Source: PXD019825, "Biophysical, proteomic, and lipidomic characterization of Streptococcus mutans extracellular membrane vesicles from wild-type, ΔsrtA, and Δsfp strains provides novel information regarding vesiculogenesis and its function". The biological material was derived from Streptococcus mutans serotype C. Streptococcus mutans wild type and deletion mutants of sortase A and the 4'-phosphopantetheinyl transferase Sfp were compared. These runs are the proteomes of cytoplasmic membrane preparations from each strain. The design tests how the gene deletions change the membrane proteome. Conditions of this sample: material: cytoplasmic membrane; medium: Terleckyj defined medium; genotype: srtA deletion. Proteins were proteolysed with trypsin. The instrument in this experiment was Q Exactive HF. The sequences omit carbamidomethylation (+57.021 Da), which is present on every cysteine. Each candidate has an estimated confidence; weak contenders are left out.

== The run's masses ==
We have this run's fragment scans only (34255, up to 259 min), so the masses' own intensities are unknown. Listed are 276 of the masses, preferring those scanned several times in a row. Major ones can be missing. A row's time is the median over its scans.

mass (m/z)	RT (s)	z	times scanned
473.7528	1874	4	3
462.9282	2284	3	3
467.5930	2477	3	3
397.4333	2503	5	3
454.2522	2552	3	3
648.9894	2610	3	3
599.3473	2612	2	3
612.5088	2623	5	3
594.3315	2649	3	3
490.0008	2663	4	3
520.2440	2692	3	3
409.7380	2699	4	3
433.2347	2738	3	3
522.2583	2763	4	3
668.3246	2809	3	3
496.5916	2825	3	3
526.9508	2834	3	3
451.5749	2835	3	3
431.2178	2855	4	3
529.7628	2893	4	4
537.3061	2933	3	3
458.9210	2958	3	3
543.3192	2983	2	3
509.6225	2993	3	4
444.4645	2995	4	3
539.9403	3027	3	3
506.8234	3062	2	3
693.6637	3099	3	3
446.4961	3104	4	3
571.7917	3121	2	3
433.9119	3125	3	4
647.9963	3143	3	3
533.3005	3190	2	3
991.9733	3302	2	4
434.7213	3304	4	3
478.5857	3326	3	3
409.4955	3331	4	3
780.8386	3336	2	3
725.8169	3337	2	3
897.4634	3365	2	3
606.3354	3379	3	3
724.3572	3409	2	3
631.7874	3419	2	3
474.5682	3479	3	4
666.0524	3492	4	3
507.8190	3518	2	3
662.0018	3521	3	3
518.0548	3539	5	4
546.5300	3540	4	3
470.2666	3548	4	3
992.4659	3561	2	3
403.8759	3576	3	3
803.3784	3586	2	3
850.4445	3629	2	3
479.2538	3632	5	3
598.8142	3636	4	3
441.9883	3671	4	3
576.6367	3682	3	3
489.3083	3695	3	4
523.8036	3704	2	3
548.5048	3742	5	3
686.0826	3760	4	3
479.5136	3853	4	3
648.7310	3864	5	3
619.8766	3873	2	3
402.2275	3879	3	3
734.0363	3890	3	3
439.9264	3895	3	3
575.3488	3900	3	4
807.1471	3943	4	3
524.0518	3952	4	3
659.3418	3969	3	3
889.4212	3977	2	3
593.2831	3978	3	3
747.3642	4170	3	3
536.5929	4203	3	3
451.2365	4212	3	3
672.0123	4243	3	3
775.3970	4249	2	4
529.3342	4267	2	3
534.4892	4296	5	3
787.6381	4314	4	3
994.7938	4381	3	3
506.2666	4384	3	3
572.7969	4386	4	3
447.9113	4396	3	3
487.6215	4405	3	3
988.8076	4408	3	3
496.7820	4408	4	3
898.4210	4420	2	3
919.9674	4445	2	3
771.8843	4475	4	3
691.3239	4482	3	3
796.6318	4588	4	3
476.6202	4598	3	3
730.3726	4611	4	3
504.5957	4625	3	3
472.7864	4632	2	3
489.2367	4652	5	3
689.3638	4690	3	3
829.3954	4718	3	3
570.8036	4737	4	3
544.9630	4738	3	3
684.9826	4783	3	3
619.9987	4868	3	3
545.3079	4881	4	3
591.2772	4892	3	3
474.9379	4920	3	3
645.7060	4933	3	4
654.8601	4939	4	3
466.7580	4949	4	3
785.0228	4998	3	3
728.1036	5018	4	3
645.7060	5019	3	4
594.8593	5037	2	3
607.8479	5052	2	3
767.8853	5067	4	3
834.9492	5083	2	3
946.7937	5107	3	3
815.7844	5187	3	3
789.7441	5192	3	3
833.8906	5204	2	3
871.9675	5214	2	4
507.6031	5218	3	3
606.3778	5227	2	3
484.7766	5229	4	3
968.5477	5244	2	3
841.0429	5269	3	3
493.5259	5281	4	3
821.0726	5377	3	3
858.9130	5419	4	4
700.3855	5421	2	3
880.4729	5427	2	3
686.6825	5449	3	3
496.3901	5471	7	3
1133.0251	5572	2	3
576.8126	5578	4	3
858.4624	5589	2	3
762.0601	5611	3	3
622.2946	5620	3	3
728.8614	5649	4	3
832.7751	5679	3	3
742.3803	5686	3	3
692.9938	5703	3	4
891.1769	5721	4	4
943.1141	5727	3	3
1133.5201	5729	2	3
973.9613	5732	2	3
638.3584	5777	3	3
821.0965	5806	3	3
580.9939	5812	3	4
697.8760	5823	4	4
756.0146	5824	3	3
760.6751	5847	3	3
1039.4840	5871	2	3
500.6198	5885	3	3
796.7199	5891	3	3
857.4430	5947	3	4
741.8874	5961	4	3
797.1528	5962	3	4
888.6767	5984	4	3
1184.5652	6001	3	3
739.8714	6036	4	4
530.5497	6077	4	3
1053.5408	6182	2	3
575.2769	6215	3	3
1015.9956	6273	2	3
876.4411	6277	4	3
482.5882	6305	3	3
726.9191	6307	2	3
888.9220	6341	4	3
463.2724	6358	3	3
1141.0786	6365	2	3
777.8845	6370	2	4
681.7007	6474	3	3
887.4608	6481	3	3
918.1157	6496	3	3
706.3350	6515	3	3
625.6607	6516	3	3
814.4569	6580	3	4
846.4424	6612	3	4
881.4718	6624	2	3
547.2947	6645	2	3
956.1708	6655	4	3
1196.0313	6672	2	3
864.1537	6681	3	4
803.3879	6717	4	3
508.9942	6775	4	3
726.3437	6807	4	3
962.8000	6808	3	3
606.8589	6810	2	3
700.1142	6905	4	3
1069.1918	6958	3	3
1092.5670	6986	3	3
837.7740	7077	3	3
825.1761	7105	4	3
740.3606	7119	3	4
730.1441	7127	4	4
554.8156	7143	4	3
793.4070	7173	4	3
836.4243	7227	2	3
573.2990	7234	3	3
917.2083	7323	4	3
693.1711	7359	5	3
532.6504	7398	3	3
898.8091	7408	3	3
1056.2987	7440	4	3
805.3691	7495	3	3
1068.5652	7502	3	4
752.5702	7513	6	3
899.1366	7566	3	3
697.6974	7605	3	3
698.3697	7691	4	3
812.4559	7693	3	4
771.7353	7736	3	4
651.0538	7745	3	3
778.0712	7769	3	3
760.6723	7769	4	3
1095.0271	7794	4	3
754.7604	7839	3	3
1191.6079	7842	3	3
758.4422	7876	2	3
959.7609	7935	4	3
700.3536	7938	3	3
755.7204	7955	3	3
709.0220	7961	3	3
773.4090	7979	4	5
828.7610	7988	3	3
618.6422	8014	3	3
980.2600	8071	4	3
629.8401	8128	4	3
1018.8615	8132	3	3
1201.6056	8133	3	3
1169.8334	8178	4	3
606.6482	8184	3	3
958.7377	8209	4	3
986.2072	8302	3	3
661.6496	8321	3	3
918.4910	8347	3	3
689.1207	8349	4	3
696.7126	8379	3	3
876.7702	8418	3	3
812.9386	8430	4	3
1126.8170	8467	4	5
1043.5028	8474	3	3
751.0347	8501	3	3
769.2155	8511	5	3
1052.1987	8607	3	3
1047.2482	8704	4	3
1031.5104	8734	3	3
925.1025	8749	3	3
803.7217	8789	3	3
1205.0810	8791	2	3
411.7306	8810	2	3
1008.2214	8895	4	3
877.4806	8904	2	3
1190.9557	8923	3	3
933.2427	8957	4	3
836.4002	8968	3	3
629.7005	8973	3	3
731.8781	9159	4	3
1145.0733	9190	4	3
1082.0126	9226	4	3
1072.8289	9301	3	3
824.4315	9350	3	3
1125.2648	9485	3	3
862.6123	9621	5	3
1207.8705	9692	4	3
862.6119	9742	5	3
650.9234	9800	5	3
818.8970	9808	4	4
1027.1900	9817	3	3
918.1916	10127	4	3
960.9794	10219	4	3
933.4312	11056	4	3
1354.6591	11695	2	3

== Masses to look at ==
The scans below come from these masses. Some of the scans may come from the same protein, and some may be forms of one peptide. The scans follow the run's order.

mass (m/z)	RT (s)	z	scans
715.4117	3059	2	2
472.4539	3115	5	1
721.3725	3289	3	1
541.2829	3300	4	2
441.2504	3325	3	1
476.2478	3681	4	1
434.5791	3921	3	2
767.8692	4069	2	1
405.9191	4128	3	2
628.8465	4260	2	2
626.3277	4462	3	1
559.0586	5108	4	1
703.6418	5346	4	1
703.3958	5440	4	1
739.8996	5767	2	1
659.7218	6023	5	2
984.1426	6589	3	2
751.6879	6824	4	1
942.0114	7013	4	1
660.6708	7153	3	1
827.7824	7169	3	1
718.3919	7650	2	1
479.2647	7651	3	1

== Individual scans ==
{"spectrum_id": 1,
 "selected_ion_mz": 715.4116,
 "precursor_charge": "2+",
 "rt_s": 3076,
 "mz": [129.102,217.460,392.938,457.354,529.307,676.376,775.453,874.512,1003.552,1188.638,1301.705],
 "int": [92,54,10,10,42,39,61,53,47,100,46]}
Rank 1: KLGQEVVFPGVTR, probability 99%
Source protein: a variant or close relative of Phosphoglycerate kinase (pgk, Q8DVV2)
Interpreted peaks: 529.31 is y5 | 676.38 is y6 | 775.45 is y7 | 874.51 is y8 | 1003.55 is y9 | 1188.64 is y11 | 1301.71 is y12

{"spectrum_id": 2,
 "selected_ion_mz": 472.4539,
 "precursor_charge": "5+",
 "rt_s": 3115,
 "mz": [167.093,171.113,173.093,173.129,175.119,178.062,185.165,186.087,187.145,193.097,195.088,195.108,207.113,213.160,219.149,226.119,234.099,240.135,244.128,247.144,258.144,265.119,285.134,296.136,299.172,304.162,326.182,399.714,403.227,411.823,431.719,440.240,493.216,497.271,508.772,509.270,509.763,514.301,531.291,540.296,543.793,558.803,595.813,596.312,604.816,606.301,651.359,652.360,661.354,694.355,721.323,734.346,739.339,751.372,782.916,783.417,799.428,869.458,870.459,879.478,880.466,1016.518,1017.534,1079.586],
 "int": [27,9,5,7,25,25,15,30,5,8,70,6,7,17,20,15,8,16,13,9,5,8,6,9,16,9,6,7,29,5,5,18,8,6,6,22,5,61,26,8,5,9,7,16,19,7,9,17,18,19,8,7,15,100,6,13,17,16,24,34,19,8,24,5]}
Rank 1: GLGHTGGTLDKLESIKGYQVER, probability 99%
Source protein: Pyrimidine-nucleoside phosphorylase (pdp, Q8DU33)
Interpreted peaks: 171.11 is b2 | 175.12 is y1 | 296.14 is int. GHT | 304.16 is y2 | 403.23 is y3 | 431.72 is y7-NH3^2+ | 440.24 is y7^2+ | 531.29 is y4 | 540.30 is y9^2+ | 595.81 is y10-H2O^2+ | 596.31 is y10-NH3^2+ | 604.82 is y10^2+ | 652.36 is y11-H2O^2+ | 661.35 is y11^2+ | 694.36 is y5 | 734.35 is y6-NH3 | 751.37 is y6 | 782.92 is y13^2+ | 879.48 is y7 | 1079.59 is y9
Looks chimeric with: NAIVFAFHPAAQK, 3+, precursor 471.93. Ions: 186.09 is b2 | 299.17 is b3 | 514.30 is y5 | 651.36 is y6 | 869.46 is y8

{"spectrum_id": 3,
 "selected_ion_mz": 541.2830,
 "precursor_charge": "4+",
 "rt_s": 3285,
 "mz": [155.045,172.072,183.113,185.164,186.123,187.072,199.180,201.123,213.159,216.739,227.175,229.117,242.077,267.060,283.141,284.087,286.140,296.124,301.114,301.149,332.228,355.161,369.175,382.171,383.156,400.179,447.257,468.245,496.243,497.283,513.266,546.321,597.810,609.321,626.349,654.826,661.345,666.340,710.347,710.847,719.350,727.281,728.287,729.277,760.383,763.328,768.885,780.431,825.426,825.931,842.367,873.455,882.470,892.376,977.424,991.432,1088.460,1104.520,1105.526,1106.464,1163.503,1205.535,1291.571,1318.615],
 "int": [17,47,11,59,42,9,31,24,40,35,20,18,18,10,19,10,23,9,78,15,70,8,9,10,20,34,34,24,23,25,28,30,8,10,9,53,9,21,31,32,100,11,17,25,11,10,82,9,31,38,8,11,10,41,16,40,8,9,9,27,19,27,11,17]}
Rank 1: NGEVLLVENTRFEDVDGKK, probability 99%
Source protein: Phosphoglycerate kinase (pgk, Q8DVV2)
Interpreted peaks: 155.05 is b2-NH3 | 172.07 is b2 | 185.16 is int. VL-CO | 186.12 is int. GK | 187.07 is int. GE | 199.18 is int. LL-CO | 201.12 is int. EV-CO | 213.16 is int. VL | 227.18 is int. LL | 229.12 is int. EV | 284.09 is b3-NH3 | 286.14 is int. GEV | 301.11 is b3 | 301.15 is int. DGK | 332.23 is y3 | 382.17 is b4-H2O | 383.16 is b4-NH3 | 400.18 is b4 | 447.26 is y4 | 496.24 is b5-NH3 | 513.27 is b5 | 546.32 is y5 | 597.81 is y10^2+ | 609.32 is b6-NH3 | 626.35 is b6 | 654.83 is y11^2+ | 661.35 is y6 | 710.35 is y12-H2O^2+ | 710.85 is y12-H2O^2+ isotope | 719.35 is y12^2+ | 768.89 is y13^2+ | 825.43 is y14^2+ | 825.93 is y14^2+ isotope | 873.46 is y15-NH3^2+

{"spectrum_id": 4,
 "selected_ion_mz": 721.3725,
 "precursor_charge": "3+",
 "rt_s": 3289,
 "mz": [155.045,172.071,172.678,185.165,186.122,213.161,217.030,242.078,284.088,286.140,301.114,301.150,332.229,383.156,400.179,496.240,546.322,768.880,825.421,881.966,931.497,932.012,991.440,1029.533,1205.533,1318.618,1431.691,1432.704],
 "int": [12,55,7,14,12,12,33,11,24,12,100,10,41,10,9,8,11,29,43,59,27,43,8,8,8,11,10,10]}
Same neutral mass as scan 3, at another charge and at about the same time. Shared peaks include scan 3's b2, b3, b4, y3, y5, y13^2+ and y14^2+.
Rank 1: NGEVLLVENTRFEDVDGKK, probability 90%
Source protein: Phosphoglycerate kinase (pgk, Q8DVV2)
Interpreted peaks: 155.05 is b2-NH3 | 172.07 is b2 | 186.12 is int. GK | 284.09 is b3-NH3 | 286.14 is int. GEV | 301.11 is b3 | 301.15 is int. DGK | 332.23 is y3 | 383.16 is b4-NH3 | 400.18 is b4 | 496.24 is b5-NH3 | 546.32 is y5 | 768.88 is y13^2+ | 825.42 is y14^2+ | 881.97 is y15^2+ | 931.50 is y16^2+

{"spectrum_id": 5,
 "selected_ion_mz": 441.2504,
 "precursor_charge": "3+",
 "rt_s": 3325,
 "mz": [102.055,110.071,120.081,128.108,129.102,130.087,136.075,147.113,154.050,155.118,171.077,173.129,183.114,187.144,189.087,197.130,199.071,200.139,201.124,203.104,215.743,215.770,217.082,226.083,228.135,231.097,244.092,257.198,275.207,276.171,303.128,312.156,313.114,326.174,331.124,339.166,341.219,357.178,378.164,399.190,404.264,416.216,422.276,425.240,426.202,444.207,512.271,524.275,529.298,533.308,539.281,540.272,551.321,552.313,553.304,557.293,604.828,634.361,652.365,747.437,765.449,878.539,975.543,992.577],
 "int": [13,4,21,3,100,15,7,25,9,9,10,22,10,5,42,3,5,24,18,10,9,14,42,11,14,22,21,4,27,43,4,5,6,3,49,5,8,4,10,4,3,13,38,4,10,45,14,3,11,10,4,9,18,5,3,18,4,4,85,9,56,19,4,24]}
Rank 1: LSENLLTEFKK, probability 99%
Source protein: Pyrimidine-nucleoside phosphorylase (pdp, Q8DU33)
Interpreted peaks: 102.06 is imm(E) | 120.08 is imm(F) | 129.10 is y1-H2O | 130.09 is y1-NH3 | 147.11 is y1 | 173.13 is a2 | 183.11 is b2-H2O | 189.09 is int. SE-CO | 199.07 is int. SE-H2O | 200.14 is int. NL-CO | 201.12 is b2 | 203.10 is int. TE-CO | 217.08 is int. SE | 226.08 is int. EN-H2O | 228.14 is int. NL | 231.10 is int. TE | 244.09 is int. EN | 257.20 is y2-H2O | 275.21 is y2 | 276.17 is int. FK | 312.16 is b3-H2O | 313.11 is int. SEN-H2O | 331.12 is int. SEN | 339.17 is int. ENL-H2O | 341.22 is int. NLL | 357.18 is int. ENL | 378.16 is int. TEF | 404.26 is y3-H2O | 416.22 is a4 | 422.28 is y3 | 426.20 is b4-H2O | 444.21 is b4 | 529.30 is a5 | 533.31 is y4-H2O | 539.28 is b5-H2O | 551.32 is y4 | 552.31 is y9-H2O^2+ | 557.29 is b5 | 604.83 is y10^2+ | 634.36 is y5-H2O | 652.37 is y5 | 747.44 is y6-H2O | 765.45 is y6 | 878.54 is y7 | 975.54 is y8-NH3 | 992.58 is y8

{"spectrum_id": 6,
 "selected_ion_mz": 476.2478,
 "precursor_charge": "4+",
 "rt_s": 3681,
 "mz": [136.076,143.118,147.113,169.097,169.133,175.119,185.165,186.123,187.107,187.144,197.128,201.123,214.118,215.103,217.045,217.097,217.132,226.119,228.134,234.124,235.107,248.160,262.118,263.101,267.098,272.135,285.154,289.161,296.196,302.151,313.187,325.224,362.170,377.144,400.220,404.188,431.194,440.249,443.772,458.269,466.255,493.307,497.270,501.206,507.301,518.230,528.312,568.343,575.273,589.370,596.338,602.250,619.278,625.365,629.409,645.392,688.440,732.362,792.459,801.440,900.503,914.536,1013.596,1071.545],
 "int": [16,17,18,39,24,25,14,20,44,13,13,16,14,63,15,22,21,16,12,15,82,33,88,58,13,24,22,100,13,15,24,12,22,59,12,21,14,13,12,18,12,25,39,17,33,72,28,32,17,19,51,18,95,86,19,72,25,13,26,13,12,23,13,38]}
Rank 1: VDFNVPVKDGVITNDNR, probability 99%
Source protein: Phosphoglycerate kinase (pgk, Q8DVV2)
Interpreted peaks: 175.12 is y1 | 187.11 is a2 | 215.10 is b2 | 272.14 is y2-NH3 | 289.16 is y2 | 296.20 is int. VPV | 325.22 is int. PVK | 362.17 is b3 | 377.14 is int. DFN | 400.22 is int. VKDG | 404.19 is y3 | 440.25 is int. PVKD | 497.27 is int. PVKDG | 501.21 is y4-NH3 | 518.23 is y4 | 596.34 is int. PVKDGV | 602.25 is y5-NH3 | 619.28 is y5 | 732.36 is y6 | 1071.55 is b10
Looks chimeric with: IKNKTESLVPFGLNITK, 4+, precursor 476.28. Ions: 147.11 is y1 | 248.16 is y2 | 645.39 is y6 | 792.46 is y7 | 801.44 is b7 | 1013.60 is b9

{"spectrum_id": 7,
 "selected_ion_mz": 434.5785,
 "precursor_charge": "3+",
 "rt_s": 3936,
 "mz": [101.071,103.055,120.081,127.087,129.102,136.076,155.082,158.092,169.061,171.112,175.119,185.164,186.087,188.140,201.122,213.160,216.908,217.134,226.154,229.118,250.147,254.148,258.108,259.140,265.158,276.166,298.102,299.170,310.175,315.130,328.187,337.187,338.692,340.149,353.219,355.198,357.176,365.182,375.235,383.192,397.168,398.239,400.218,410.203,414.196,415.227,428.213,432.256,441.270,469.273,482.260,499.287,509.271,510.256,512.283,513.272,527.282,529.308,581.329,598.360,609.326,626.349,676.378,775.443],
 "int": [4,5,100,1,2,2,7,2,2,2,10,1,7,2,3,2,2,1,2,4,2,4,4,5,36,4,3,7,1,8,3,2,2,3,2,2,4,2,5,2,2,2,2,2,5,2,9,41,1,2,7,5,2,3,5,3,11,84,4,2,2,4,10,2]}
Against scan 1, this peptide measures about 128.09 Da lighter. Recurring here: that scan's y5, y6 and y7.
Rank 1: LGQEVVFPGVTR, probability 99%
Source protein: a variant or close relative of Phosphoglycerate kinase (pgk, Q8DVV2)
Interpreted peaks: 101.07 is imm(Q) | 120.08 is imm(F) | 127.09 is int. PG-CO | 155.08 is int. PG | 158.09 is y1-NH3 | 171.11 is b2 | 175.12 is y1 | 186.09 is int. GQ | 201.12 is int. VT | 229.12 is int. EV | 254.15 is int. PGV | 258.11 is int. QE | 259.14 is y2-NH3 | 265.16 is y5^2+ | 276.17 is y2 | 299.17 is b3 | 310.18 is int. EVV-H2O | 315.13 is int. GQE | 328.19 is int. EVV | 338.69 is y6^2+ | 355.20 is int. PGVT | 357.18 is int. QEV | 375.24 is y3 | 400.22 is a4 | 410.20 is b4-H2O | 414.20 is int. GQEV | 415.23 is y4-NH3 | 428.21 is b4 | 432.26 is y4 | 499.29 is a5 | 509.27 is b5-H2O | 510.26 is b5-NH3 | 512.28 is y5-NH3 | 527.28 is b5 | 529.31 is y5 | 609.33 is b6-NH3 | 626.35 is b6 | 676.38 is y6 | 775.44 is y7

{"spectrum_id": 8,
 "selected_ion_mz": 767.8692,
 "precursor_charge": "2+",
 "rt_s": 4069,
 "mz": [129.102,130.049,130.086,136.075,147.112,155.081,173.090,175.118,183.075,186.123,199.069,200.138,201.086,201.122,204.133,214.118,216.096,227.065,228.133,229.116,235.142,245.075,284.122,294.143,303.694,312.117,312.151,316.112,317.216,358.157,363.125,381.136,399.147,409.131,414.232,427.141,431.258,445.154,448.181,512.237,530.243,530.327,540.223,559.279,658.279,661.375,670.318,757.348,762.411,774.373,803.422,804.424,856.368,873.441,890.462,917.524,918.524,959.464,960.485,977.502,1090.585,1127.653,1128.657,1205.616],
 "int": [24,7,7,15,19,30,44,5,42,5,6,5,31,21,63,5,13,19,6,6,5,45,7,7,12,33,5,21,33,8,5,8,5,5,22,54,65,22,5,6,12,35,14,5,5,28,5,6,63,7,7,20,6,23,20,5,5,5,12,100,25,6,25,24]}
Rank 1: EAEDLSQTMVNLGK, probability 90%
Source protein: Pyrimidine-nucleoside phosphorylase (pdp, Q8DU33)
Interpreted peaks: 129.10 is y1-H2O | 130.09 is y1-NH3 | 147.11 is y1 | 173.09 is a2 | 183.08 is b2-H2O | 186.12 is y2-H2O | 200.14 is int. NL-CO | 201.09 is b2 | 201.12 is int. LS | 204.13 is y2 | 214.12 is int. VN | 216.10 is int. SQ | 227.07 is int. ED-H2O | 228.13 is int. NL | 229.12 is int. DL | 245.08 is int. ED | 312.12 is b3-H2O | 316.11 is int. AED | 317.22 is y3 | 358.16 is int. EDL | 414.23 is y4-NH3 | 427.14 is b4-H2O | 431.26 is y4 | 445.15 is b4 | 448.18 is int. SQTM | 530.33 is y5 | 540.22 is b5-H2O | 762.41 is y7 | 856.37 is b8-H2O | 873.44 is y8-NH3 | 890.46 is y8 | 977.50 is y9 | 1090.59 is y10 | 1205.62 is y11

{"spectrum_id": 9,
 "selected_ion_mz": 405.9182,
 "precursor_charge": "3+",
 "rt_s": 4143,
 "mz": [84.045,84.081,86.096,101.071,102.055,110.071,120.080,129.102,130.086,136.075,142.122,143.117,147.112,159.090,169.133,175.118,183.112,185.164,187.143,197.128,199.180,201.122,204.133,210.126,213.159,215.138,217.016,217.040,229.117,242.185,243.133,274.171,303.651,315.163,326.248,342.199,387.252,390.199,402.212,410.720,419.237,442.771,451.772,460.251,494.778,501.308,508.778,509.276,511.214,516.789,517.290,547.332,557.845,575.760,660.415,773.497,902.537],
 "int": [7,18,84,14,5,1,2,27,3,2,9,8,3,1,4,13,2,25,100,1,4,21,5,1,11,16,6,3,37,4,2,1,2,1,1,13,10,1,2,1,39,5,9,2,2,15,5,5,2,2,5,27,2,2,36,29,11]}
Rank 1: LTVKDVDLKGK, probability 65%
Source protein: Phosphoglycerate kinase (pgk, Q8DVV2), if the peptide is right
Interpreted peaks: 84.08 is imm(K-NH3) | 86.10 is imm(L/I) | 129.10 is y1-H2O | 130.09 is y1-NH3 | 147.11 is y1 | 187.14 is a2 | 197.13 is b2-H2O | 204.13 is y2 | 215.14 is b2 | 442.77 is y8-H2O^2+ | 451.77 is y8^2+ | 501.31 is y9^2+ | 902.54 is y8

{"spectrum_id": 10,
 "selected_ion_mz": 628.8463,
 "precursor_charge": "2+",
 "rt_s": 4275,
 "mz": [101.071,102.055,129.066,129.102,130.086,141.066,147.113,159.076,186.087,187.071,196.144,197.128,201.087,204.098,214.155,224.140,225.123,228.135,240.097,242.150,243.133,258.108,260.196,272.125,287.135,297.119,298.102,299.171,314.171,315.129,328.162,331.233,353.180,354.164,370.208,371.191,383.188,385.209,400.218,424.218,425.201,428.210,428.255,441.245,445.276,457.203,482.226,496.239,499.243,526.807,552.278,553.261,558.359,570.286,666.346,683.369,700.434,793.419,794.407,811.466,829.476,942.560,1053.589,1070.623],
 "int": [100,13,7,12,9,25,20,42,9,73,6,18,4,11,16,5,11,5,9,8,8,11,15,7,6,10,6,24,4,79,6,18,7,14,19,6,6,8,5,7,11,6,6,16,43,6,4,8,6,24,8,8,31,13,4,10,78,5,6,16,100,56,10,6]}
Rank 1: GEQLEAAINALK, probability 99%
Source protein: Phosphoglycerate kinase (pgk, Q8DVV2)
Interpreted peaks: 101.07 is imm(Q) | 102.06 is imm(E) | 129.10 is y1-H2O | 130.09 is y1-NH3 | 147.11 is y1 | 159.08 is a2 | 186.09 is int. NA | 187.07 is b2 | 201.09 is int. EA | 214.16 is int. QL-CO | 225.12 is int. LE-H2O | 228.14 is int. IN | 240.10 is int. EQ-H2O | 242.15 is int. QL | 243.13 is int. LE | 258.11 is int. EQ | 260.20 is y2 | 272.13 is int. EAA | 287.14 is a3 | 297.12 is b3-H2O | 298.10 is b3-NH3 | 299.17 is int. AIN | 314.17 is int. LEA | 315.13 is b3 | 331.23 is y3 | 353.18 is int. EQL-H2O | 370.21 is int. AAIN | 371.19 is int. EQL | 385.21 is int. LEAA | 400.22 is a4 | 428.21 is b4 | 445.28 is y4 | 526.81 is y10-H2O^2+ | 558.36 is y5 | 700.43 is y7 | 794.41 is b8-H2O | 811.47 is y8-H2O | 829.48 is y8 | 942.56 is y9 | 1053.59 is y10-NH3 | 1070.62 is y10

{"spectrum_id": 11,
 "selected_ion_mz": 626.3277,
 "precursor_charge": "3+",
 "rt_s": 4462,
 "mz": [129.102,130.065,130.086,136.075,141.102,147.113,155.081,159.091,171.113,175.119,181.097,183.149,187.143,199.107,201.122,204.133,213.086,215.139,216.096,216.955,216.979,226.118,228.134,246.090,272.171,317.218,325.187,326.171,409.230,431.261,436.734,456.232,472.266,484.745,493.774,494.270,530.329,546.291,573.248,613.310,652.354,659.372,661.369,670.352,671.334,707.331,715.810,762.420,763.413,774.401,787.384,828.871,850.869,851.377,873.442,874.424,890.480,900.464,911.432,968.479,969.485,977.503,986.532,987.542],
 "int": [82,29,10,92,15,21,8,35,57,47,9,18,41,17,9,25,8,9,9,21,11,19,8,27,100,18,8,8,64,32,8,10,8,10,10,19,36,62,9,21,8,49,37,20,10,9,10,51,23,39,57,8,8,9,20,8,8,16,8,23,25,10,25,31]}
Against scan 8, this peptide measures about 342.24 Da heavier. Shared peaks include scan 8's y1, y2, y3, y4, y5, y7, y8 and y9. Moved by the same mass: that scan's b4 to 787.38 (b7 here).
Rank 1: TLKEAEDLSQTMVNLGK, probability 99%
Source protein: Pyrimidine-nucleoside phosphorylase (pdp, Q8DU33)
Interpreted peaks: 129.10 is y1-H2O | 130.09 is y1-NH3 | 147.11 is y1 | 187.14 is a2 | 204.13 is y2 | 215.14 is b2 | 317.22 is y3 | 431.26 is y4 | 436.73 is y8-H2O^2+ | 530.33 is y5 | 661.37 is y6 | 762.42 is y7 | 787.38 is b7 | 873.44 is y8-NH3 | 890.48 is y8 | 900.46 is b8 | 969.49 is b9-H2O | 977.50 is y9

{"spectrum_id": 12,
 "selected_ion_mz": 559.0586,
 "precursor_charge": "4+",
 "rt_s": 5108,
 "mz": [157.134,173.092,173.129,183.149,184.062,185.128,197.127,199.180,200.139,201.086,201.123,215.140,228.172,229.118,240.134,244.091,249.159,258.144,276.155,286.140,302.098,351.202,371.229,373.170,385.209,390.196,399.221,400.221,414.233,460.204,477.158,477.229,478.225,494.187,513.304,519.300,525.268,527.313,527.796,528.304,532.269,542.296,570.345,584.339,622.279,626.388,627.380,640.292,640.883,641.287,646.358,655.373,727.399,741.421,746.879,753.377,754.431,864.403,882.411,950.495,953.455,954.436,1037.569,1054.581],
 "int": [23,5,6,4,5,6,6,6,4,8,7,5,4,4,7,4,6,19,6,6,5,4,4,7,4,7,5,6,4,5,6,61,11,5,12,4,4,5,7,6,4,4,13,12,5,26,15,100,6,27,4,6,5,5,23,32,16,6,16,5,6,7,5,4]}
Rank 1: KVGDLIQKGDLLAEIYSNEK, probability 99%
Source protein: Pyrimidine-nucleoside phosphorylase (pdp, Q8DU33)
Interpreted peaks: 157.13 is int. LA-CO | 173.09 is int. AE-CO | 185.13 is int. LA | 201.09 is int. AE | 201.12 is int. DL-CO | 228.17 is b2 | 229.12 is int. DL | 244.09 is int. NE | 258.14 is y2-H2O | 276.16 is y2 | 286.14 is int. GDL | 373.17 is y3-NH3 | 385.21 is int. VGDL | 390.20 is y3 | 399.22 is int. GDLI | 400.22 is b4 | 414.23 is int. KGDL | 460.20 is y4-NH3 | 477.23 is y4 | 494.19 is int. YSNE | 513.30 is b5 | 525.27 is y9-NH3^2+ | 527.80 is b10^2+ | 584.34 is b11^2+ | 622.28 is y5-H2O | 626.39 is b6 | 640.29 is y5 | 640.88 is b12^2+ | 753.38 is y6 | 864.40 is y7-H2O | 882.41 is y7 | 953.46 is y8 | 1037.57 is b10-NH3 | 1054.58 is b10

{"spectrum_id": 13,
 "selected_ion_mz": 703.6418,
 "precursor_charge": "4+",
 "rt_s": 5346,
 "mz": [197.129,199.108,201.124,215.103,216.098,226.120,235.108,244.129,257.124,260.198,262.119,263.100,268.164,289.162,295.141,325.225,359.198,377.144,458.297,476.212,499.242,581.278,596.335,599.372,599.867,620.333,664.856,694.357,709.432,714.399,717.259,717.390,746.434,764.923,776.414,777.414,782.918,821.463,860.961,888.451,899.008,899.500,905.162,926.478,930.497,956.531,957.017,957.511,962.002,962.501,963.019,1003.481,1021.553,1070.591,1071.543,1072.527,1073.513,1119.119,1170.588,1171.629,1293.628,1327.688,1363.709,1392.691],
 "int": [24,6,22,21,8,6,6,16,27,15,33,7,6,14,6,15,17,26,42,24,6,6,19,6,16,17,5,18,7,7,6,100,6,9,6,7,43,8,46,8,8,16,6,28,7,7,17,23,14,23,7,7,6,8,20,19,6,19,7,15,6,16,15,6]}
Rank 1: VDFNVPVKDGVITN[Deamidated]DNRITAALPTIK, probability 55% or VDFNVPVKDGVITNDN[Deamidated]RITAALPTIK, probability 30%
The site of the modification is ambiguous.
Source protein: Phosphoglycerate kinase (pgk, Q8DVV2)
Interpreted peaks for the leading candidate: 215.10 is b2 | 226.12 is int. TAA-H2O | 244.13 is int. TAA | 260.20 is y2 | 325.23 is int. PVK | 377.14 is int. DFN | 458.30 is y4 | 476.21 is b4 | 599.37 is y11^2+ | 714.40 is y13^2+ | 746.43 is y21^3+ | 764.92 is y14^2+ | 821.46 is y15^2+ | 899.50 is b8 | 957.02 is y18^2+ | 957.51 is y18^2+ isotope | 1070.59 is y20^2+ | 1071.54 is b10 | 1119.12 is y21^2+

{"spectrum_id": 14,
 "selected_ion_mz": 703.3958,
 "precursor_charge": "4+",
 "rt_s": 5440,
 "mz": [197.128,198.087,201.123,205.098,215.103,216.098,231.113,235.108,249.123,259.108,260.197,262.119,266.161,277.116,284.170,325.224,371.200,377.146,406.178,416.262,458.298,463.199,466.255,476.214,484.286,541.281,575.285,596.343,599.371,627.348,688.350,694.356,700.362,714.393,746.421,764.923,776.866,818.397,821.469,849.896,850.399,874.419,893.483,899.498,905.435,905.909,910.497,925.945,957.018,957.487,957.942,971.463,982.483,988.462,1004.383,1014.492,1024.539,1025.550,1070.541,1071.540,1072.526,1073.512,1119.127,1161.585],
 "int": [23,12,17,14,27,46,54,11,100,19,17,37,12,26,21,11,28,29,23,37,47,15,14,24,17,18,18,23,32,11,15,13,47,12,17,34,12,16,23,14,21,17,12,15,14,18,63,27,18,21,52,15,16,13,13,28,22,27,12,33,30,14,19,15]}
Rank 1: VDFNVPVKDGVITNDNRITAALPTIK, probability 90%
Source protein: Phosphoglycerate kinase (pgk, Q8DVV2)
Interpreted peaks: 215.10 is b2 | 260.20 is y2 | 458.30 is y4 | 476.21 is b4 | 575.29 is b5 | 599.37 is y11^2+ | 899.50 is b8 | 1071.54 is b10
Looks chimeric with: EFFGSSQLSQFM[Oxidation]DQHNPLSELSHK, 4+, precursor 703.08. Ions: 277.12 is b2 | 284.17 is y2 | 484.29 is y4 | 700.36 is y6 | 910.50 is y8 | 1024.54 is y9

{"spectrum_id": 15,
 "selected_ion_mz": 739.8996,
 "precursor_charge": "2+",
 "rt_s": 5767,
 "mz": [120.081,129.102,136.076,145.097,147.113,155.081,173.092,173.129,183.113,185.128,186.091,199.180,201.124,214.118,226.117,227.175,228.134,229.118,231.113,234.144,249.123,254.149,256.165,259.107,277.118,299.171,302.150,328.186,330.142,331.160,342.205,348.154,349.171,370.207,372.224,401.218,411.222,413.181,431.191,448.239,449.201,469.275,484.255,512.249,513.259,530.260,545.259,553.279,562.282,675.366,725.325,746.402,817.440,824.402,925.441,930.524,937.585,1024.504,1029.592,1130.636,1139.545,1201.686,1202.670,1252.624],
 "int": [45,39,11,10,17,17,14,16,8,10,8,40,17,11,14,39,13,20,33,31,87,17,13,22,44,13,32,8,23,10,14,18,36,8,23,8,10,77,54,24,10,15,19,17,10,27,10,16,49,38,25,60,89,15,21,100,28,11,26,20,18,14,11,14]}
Rank 1: ILLDVTVGDGAFMK, probability 99%
Source protein: Pyrimidine-nucleoside phosphorylase (pdp, Q8DU33)
Interpreted peaks: 120.08 is imm(F) | 129.10 is y1-H2O | 147.11 is y1 | 199.18 is a2 | 227.18 is b2 | 553.28 is y5 | 725.33 is y7 | 824.40 is y8 | 925.44 is y9 | 1024.50 is y10 | 1139.55 is y11 | 1252.62 is y12
Looks chimeric with: EFATVLAALNVDSK, 2+, precursor 739.40. Ions: 234.14 is y2 | 277.12 is b2 | 348.15 is b3 | 349.17 is y3 | 448.24 is y4 | 449.20 is b4 | 562.28 is y5 | 675.37 is y6 | 746.40 is y7 | 817.44 is y8 | 930.52 is y9 | 1029.59 is y10 | 1130.64 is y11

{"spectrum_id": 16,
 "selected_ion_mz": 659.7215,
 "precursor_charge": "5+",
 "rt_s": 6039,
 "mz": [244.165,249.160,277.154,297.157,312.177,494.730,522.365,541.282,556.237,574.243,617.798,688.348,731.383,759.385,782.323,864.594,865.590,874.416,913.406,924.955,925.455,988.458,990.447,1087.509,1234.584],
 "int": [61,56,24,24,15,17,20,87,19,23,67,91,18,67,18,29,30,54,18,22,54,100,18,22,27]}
Rank 1: ESKNDPELGKYWASLGDGIFVNDAFGTAHR, probability 90%
Source protein: Phosphoglycerate kinase (pgk, Q8DVV2)
Interpreted peaks: 312.18 is y2 | 494.73 is y9^2+ | 541.28 is y5 | 556.24 is b5-H2O | 574.24 is b5 | 617.80 is y11^2+ | 688.35 is y6 | 759.39 is y7 | 782.32 is b7-H2O | 874.42 is y8 | 988.46 is y9 | 1087.51 is y10 | 1234.58 is y11

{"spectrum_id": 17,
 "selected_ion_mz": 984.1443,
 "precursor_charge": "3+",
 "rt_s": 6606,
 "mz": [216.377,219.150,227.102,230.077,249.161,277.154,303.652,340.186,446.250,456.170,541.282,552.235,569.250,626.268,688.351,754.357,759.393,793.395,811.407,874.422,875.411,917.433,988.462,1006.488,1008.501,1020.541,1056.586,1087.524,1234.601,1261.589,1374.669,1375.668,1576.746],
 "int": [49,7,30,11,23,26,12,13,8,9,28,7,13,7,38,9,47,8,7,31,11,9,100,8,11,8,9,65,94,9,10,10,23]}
Compared with scan 16, this peptide measures about 344.16 Da lighter. Recurring here: that scan's y5, y6, y7, y8, y9, y10 and y11. Moved by the same mass: scan 16's b5 to 230.08 (b2 here).
Rank 1: NDPELGKYWASLGDGIFVNDAFGTAHR, probability 99%
Source protein: Phosphoglycerate kinase (pgk, Q8DVV2)
Interpreted peaks: 227.10 is int. PE | 230.08 is b2 | 340.19 is int. PEL | 456.17 is b4 | 541.28 is y5 | 552.24 is b5-NH3 | 569.25 is b5 | 626.27 is b6 | 688.35 is y6 | 759.39 is y7 | 874.42 is y8 | 917.43 is b8 | 988.46 is y9 | 1008.50 is y19-H2O^2+ | 1087.52 is y10 | 1234.60 is y11 | 1261.59 is b11 | 1374.67 is b12 | 1375.67 is b12 isotope | 1576.75 is y15

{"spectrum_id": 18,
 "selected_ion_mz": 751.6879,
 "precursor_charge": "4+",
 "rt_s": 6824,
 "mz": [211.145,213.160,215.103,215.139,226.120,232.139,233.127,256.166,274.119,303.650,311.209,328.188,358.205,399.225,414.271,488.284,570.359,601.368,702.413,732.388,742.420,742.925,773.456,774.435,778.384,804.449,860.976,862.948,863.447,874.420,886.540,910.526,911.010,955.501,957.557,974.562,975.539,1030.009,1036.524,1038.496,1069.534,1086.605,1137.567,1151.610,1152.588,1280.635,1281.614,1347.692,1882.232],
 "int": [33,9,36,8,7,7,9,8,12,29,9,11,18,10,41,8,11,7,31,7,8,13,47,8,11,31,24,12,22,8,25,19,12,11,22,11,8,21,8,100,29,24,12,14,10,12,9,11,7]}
Rank 1: VDKHSTGGVGDKVTLILVPLVASFGVPVAK, probability 90%
Source protein: Pyrimidine-nucleoside phosphorylase (pdp, Q8DU33)
Interpreted peaks: 215.10 is b2 | 414.27 is y4 | 570.36 is y6 | 804.45 is y8 | 860.98 is b17^2+ | 863.45 is b9-H2O | 910.53 is b18^2+ | 957.56 is y10-NH3 | 974.56 is y10 | 1280.64 is b13
Looks chimeric with: DVIAAAGYGQAFTHGIGHGIGLDIHEIPYFGNVEGR, 5+, precursor 751.18. Ions: 232.14 is y2 | 328.19 is b3 | 399.23 is b4 | 778.38 is y7 | 1038.50 is y9

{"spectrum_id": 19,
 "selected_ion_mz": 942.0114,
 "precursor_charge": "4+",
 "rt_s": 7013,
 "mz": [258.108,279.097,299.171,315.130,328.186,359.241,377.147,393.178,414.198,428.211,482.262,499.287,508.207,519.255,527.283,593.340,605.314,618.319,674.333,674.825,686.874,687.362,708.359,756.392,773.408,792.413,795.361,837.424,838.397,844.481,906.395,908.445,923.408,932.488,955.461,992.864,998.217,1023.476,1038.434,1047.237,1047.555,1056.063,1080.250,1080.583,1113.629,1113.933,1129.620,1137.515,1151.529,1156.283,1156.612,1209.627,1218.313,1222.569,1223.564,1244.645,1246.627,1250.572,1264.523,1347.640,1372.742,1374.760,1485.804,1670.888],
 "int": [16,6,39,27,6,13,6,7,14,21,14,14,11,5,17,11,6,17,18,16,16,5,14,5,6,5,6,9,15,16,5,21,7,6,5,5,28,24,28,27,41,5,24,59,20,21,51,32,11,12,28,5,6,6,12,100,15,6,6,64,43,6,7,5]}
Against scan 7, the neutral mass is about 2463.30 Da heavier. The peaks in common include scan 7's b3, b4 and b5.
Rank 1: LGQEVVFPGVTRGEQLEAAINALKN[Deamidated]GEVLLVENTR, probability 90%
Source protein: a variant or close relative of Phosphoglycerate kinase (pgk, Q8DVV2)
Interpreted peaks: 299.17 is b3 | 315.13 is int. GQE | 328.19 is int. EVV | 414.20 is int. GQEV | 428.21 is b4 | 499.29 is a5 | 519.26 is y4 | 527.28 is b5 | 618.32 is y5 | 686.87 is y12^2+ | 756.39 is b7-NH3 | 773.41 is b7 | 844.48 is y7 | 998.22 is y28^3+ | 1047.24 is y29^3+ | 1080.25 is y30^3+ | 1080.58 is y30^3+ isotope | 1129.62 is y10 | 1156.28 is y32^3+ | 1156.61 is y32^3+ isotope | 1244.65 is y11 | 1372.74 is y12 | 1485.80 is y13 | 1670.89 is y15

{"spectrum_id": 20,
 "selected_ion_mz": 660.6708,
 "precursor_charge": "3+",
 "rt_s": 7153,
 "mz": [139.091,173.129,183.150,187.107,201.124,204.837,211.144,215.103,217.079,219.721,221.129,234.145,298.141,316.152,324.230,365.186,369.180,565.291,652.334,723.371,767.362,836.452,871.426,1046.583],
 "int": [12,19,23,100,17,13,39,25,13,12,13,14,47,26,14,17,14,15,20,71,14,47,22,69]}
Rank 1: DVTATVDTMPLIASSIMSK, probability 99%
Source protein: Pyrimidine-nucleoside phosphorylase (pdp, Q8DU33)
Interpreted peaks: 173.13 is int. VT-CO | 183.15 is int. PL-CO | 187.11 is a2 | 201.12 is int. VT | 211.14 is int. PL | 215.10 is b2 | 234.15 is y2 | 298.14 is b3-H2O | 316.15 is b3 | 324.23 is int. PLI | 365.19 is y3 | 369.18 is b4-H2O | 652.33 is y6 | 723.37 is y7 | 836.45 is y8 | 1046.58 is y10

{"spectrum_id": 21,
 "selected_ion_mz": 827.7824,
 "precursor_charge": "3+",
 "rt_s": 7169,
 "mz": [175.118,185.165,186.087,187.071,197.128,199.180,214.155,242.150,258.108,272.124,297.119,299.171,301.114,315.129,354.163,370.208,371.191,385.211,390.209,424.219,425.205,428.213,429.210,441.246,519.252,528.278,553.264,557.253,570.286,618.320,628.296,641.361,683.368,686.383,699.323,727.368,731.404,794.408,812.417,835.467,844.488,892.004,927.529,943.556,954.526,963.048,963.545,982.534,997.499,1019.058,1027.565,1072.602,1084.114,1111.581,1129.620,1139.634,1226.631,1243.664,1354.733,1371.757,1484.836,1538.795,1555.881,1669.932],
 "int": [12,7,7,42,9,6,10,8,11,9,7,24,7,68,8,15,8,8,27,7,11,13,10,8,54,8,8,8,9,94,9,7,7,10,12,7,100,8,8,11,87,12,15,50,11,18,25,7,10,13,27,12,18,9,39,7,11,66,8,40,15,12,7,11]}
Compared with scan 10, the neutral mass is about 1224.65 Da heavier. Shared peaks include that scan's b2, b3 and b4. Moved by the same mass: scan 10's y1 to 1371.76 (y12 here), y2 to 1484.84 (y13 here), y3 to 1555.88 (y14 here), y4 to 1669.93 (y15 here).
Rank 1: GEQLEAAINALKNGEVLLVENTR, probability 99%
Source protein: Phosphoglycerate kinase (pgk, Q8DVV2)
Interpreted peaks: 175.12 is y1 | 186.09 is int. NA | 187.07 is b2 | 214.16 is int. QL-CO | 242.15 is int. QL | 258.11 is int. EQ | 272.12 is int. EAA | 297.12 is b3-H2O | 299.17 is int. AIN | 301.11 is int. NGE | 315.13 is b3 | 370.21 is int. AAIN | 371.19 is int. EQL | 390.21 is y3 | 428.21 is b4 | 429.21 is int. KNGE | 519.25 is y4 | 557.25 is b5 | 618.32 is y5 | 628.30 is b6 | 686.38 is y12^2+ | 699.32 is b7 | 731.40 is y6 | 794.41 is b8-H2O | 812.42 is b8 | 835.47 is y15^2+ | 844.49 is y7 | 892.00 is y16^2+ | 927.53 is y17^2+ | 943.56 is y8 | 954.53 is y18-NH3^2+ | 963.05 is y18^2+ | 963.55 is y18^2+ isotope | 997.50 is b10 | 1019.06 is y19-NH3^2+ | 1027.57 is y19^2+ | 1072.60 is y9 | 1084.11 is y20^2+ | 1129.62 is y10 | 1139.63 is y21-NH3^2+ | 1226.63 is y11-NH3 | 1243.66 is y11 | 1354.73 is y12-NH3 | 1371.76 is y12 | 1484.84 is y13 | 1538.80 is b15 | 1555.88 is y14 | 1669.93 is y15

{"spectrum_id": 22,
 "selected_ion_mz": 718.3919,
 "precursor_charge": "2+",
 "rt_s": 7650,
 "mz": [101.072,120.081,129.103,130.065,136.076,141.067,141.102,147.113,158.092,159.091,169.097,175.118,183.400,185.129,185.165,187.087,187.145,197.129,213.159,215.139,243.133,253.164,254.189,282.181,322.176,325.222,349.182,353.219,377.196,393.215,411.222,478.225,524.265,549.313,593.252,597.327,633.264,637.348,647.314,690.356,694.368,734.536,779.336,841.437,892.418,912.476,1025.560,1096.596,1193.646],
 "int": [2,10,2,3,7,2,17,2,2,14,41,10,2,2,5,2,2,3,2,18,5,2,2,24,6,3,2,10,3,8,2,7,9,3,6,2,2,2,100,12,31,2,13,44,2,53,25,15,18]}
Rank 1: ELPALAFGLFAMR, probability 99%
Source protein: Pyrimidine-nucleoside phosphorylase (pdp, Q8DU33)
Interpreted peaks: 120.08 is imm(F) | 141.10 is int. PA-CO | 158.09 is y1-NH3 | 169.10 is int. PA | 175.12 is y1 | 185.13 is int. AL | 215.14 is a2 | 243.13 is b2 | 282.18 is int. LPA | 322.18 is b3-H2O | 353.22 is int. PALA | 377.20 is y3 | 393.22 is b4-H2O | 411.22 is b4 | 524.27 is y4 | 597.33 is y11^2+ | 637.35 is y5 | 694.37 is y6 | 841.44 is y7 | 912.48 is y8 | 1025.56 is y9 | 1096.60 is y10 | 1193.65 is y11
Looks chimeric with: VLAEMTQQGDWIWDESSR, 3+, precursor 717.67. Ions: 213.16 is b2 | 349.18 is y3 | 478.23 is y4 | 593.25 is y5 | 892.42 is y7

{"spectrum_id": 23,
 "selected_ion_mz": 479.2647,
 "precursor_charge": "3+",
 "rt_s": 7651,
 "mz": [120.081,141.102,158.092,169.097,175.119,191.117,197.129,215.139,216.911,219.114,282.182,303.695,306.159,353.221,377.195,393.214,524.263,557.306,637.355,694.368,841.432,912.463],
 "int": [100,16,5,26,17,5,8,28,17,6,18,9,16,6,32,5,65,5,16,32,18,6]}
The same neutral mass as scan 22, at another charge and at about the same time. Shared peaks include scan 22's y1, y3, y4, y5, y6, y7 and y8.
Rank 1: ELPALAFGLFAMR, probability 99%
Source protein: Pyrimidine-nucleoside phosphorylase (pdp, Q8DU33)
Interpreted peaks: 120.08 is imm(F) | 141.10 is int. PA-CO | 158.09 is y1-NH3 | 169.10 is int. PA | 175.12 is y1 | 215.14 is a2 | 282.18 is int. LPA | 306.16 is y2 | 377.20 is y3 | 393.21 is b4-H2O | 524.26 is y4 | 557.31 is int. PALAFG | 637.36 is y5 | 694.37 is y6 | 841.43 is y7 | 912.46 is y8

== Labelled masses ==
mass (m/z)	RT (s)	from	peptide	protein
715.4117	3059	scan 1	KLGQEVVFPGVTR	a variant or close relative of pgk
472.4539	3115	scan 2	GLGHTGGTLDKLESIKGYQVER	pdp
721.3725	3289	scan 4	NGEVLLVENTRFEDVDGKK	pgk
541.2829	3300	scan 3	NGEVLLVENTRFEDVDGKK	pgk
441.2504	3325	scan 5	LSENLLTEFKK	pdp
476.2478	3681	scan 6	VDFNVPVKDGVITNDNR	pgk
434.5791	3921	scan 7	LGQEVVFPGVTR	a variant or close relative of pgk
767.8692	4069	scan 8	EAEDLSQTMVNLGK	pdp
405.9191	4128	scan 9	LTVKDVDLKGK (uncertain)	pgk, if the peptide is right
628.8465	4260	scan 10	GEQLEAAINALK	pgk
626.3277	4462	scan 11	TLKEAEDLSQTMVNLGK	pdp
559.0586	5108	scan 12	KVGDLIQKGDLLAEIYSNEK	pdp
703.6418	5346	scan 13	VDFNVPVKDGVITN[Deamidated]DNRITAALPTIK (site uncertain)	pgk
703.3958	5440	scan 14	VDFNVPVKDGVITNDNRITAALPTIK	pgk
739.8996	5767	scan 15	ILLDVTVGDGAFMK	pdp
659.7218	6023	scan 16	ESKNDPELGKYWASLGDGIFVNDAFGTAHR	pgk
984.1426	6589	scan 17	NDPELGKYWASLGDGIFVNDAFGTAHR	pgk
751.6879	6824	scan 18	VDKHSTGGVGDKVTLILVPLVASFGVPVAK	pdp
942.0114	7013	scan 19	LGQEVVFPGVTRGEQLEAAINALKN[Deamidated]GEVLLVENTR	a variant or close relative of pgk
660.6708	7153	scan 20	DVTATVDTMPLIASSIMSK	pdp
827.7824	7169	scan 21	GEQLEAAINALKNGEVLLVENTR	pgk
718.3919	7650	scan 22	ELPALAFGLFAMR	pdp
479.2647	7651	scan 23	ELPALAFGLFAMR	pdp

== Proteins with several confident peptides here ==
- Scans 1, 3, 4, 6, 7, 10, 13, 14, 16, 17, 19 and 21: 10 peptides of Phosphoglycerate kinase (pgk, Q8DVV2) or of its close relatives. Scan 9 may belong here too.
- Scans 2, 5, 8, 11, 12, 15, 18, 20, 22 and 23: 9 peptides of Pyrimidine-nucleoside phosphorylase (pdp, Q8DU33). These scans cover residues 79-108, 113-134, 169-187, 196-226, 341-353 and 376-406 of its 425 residues.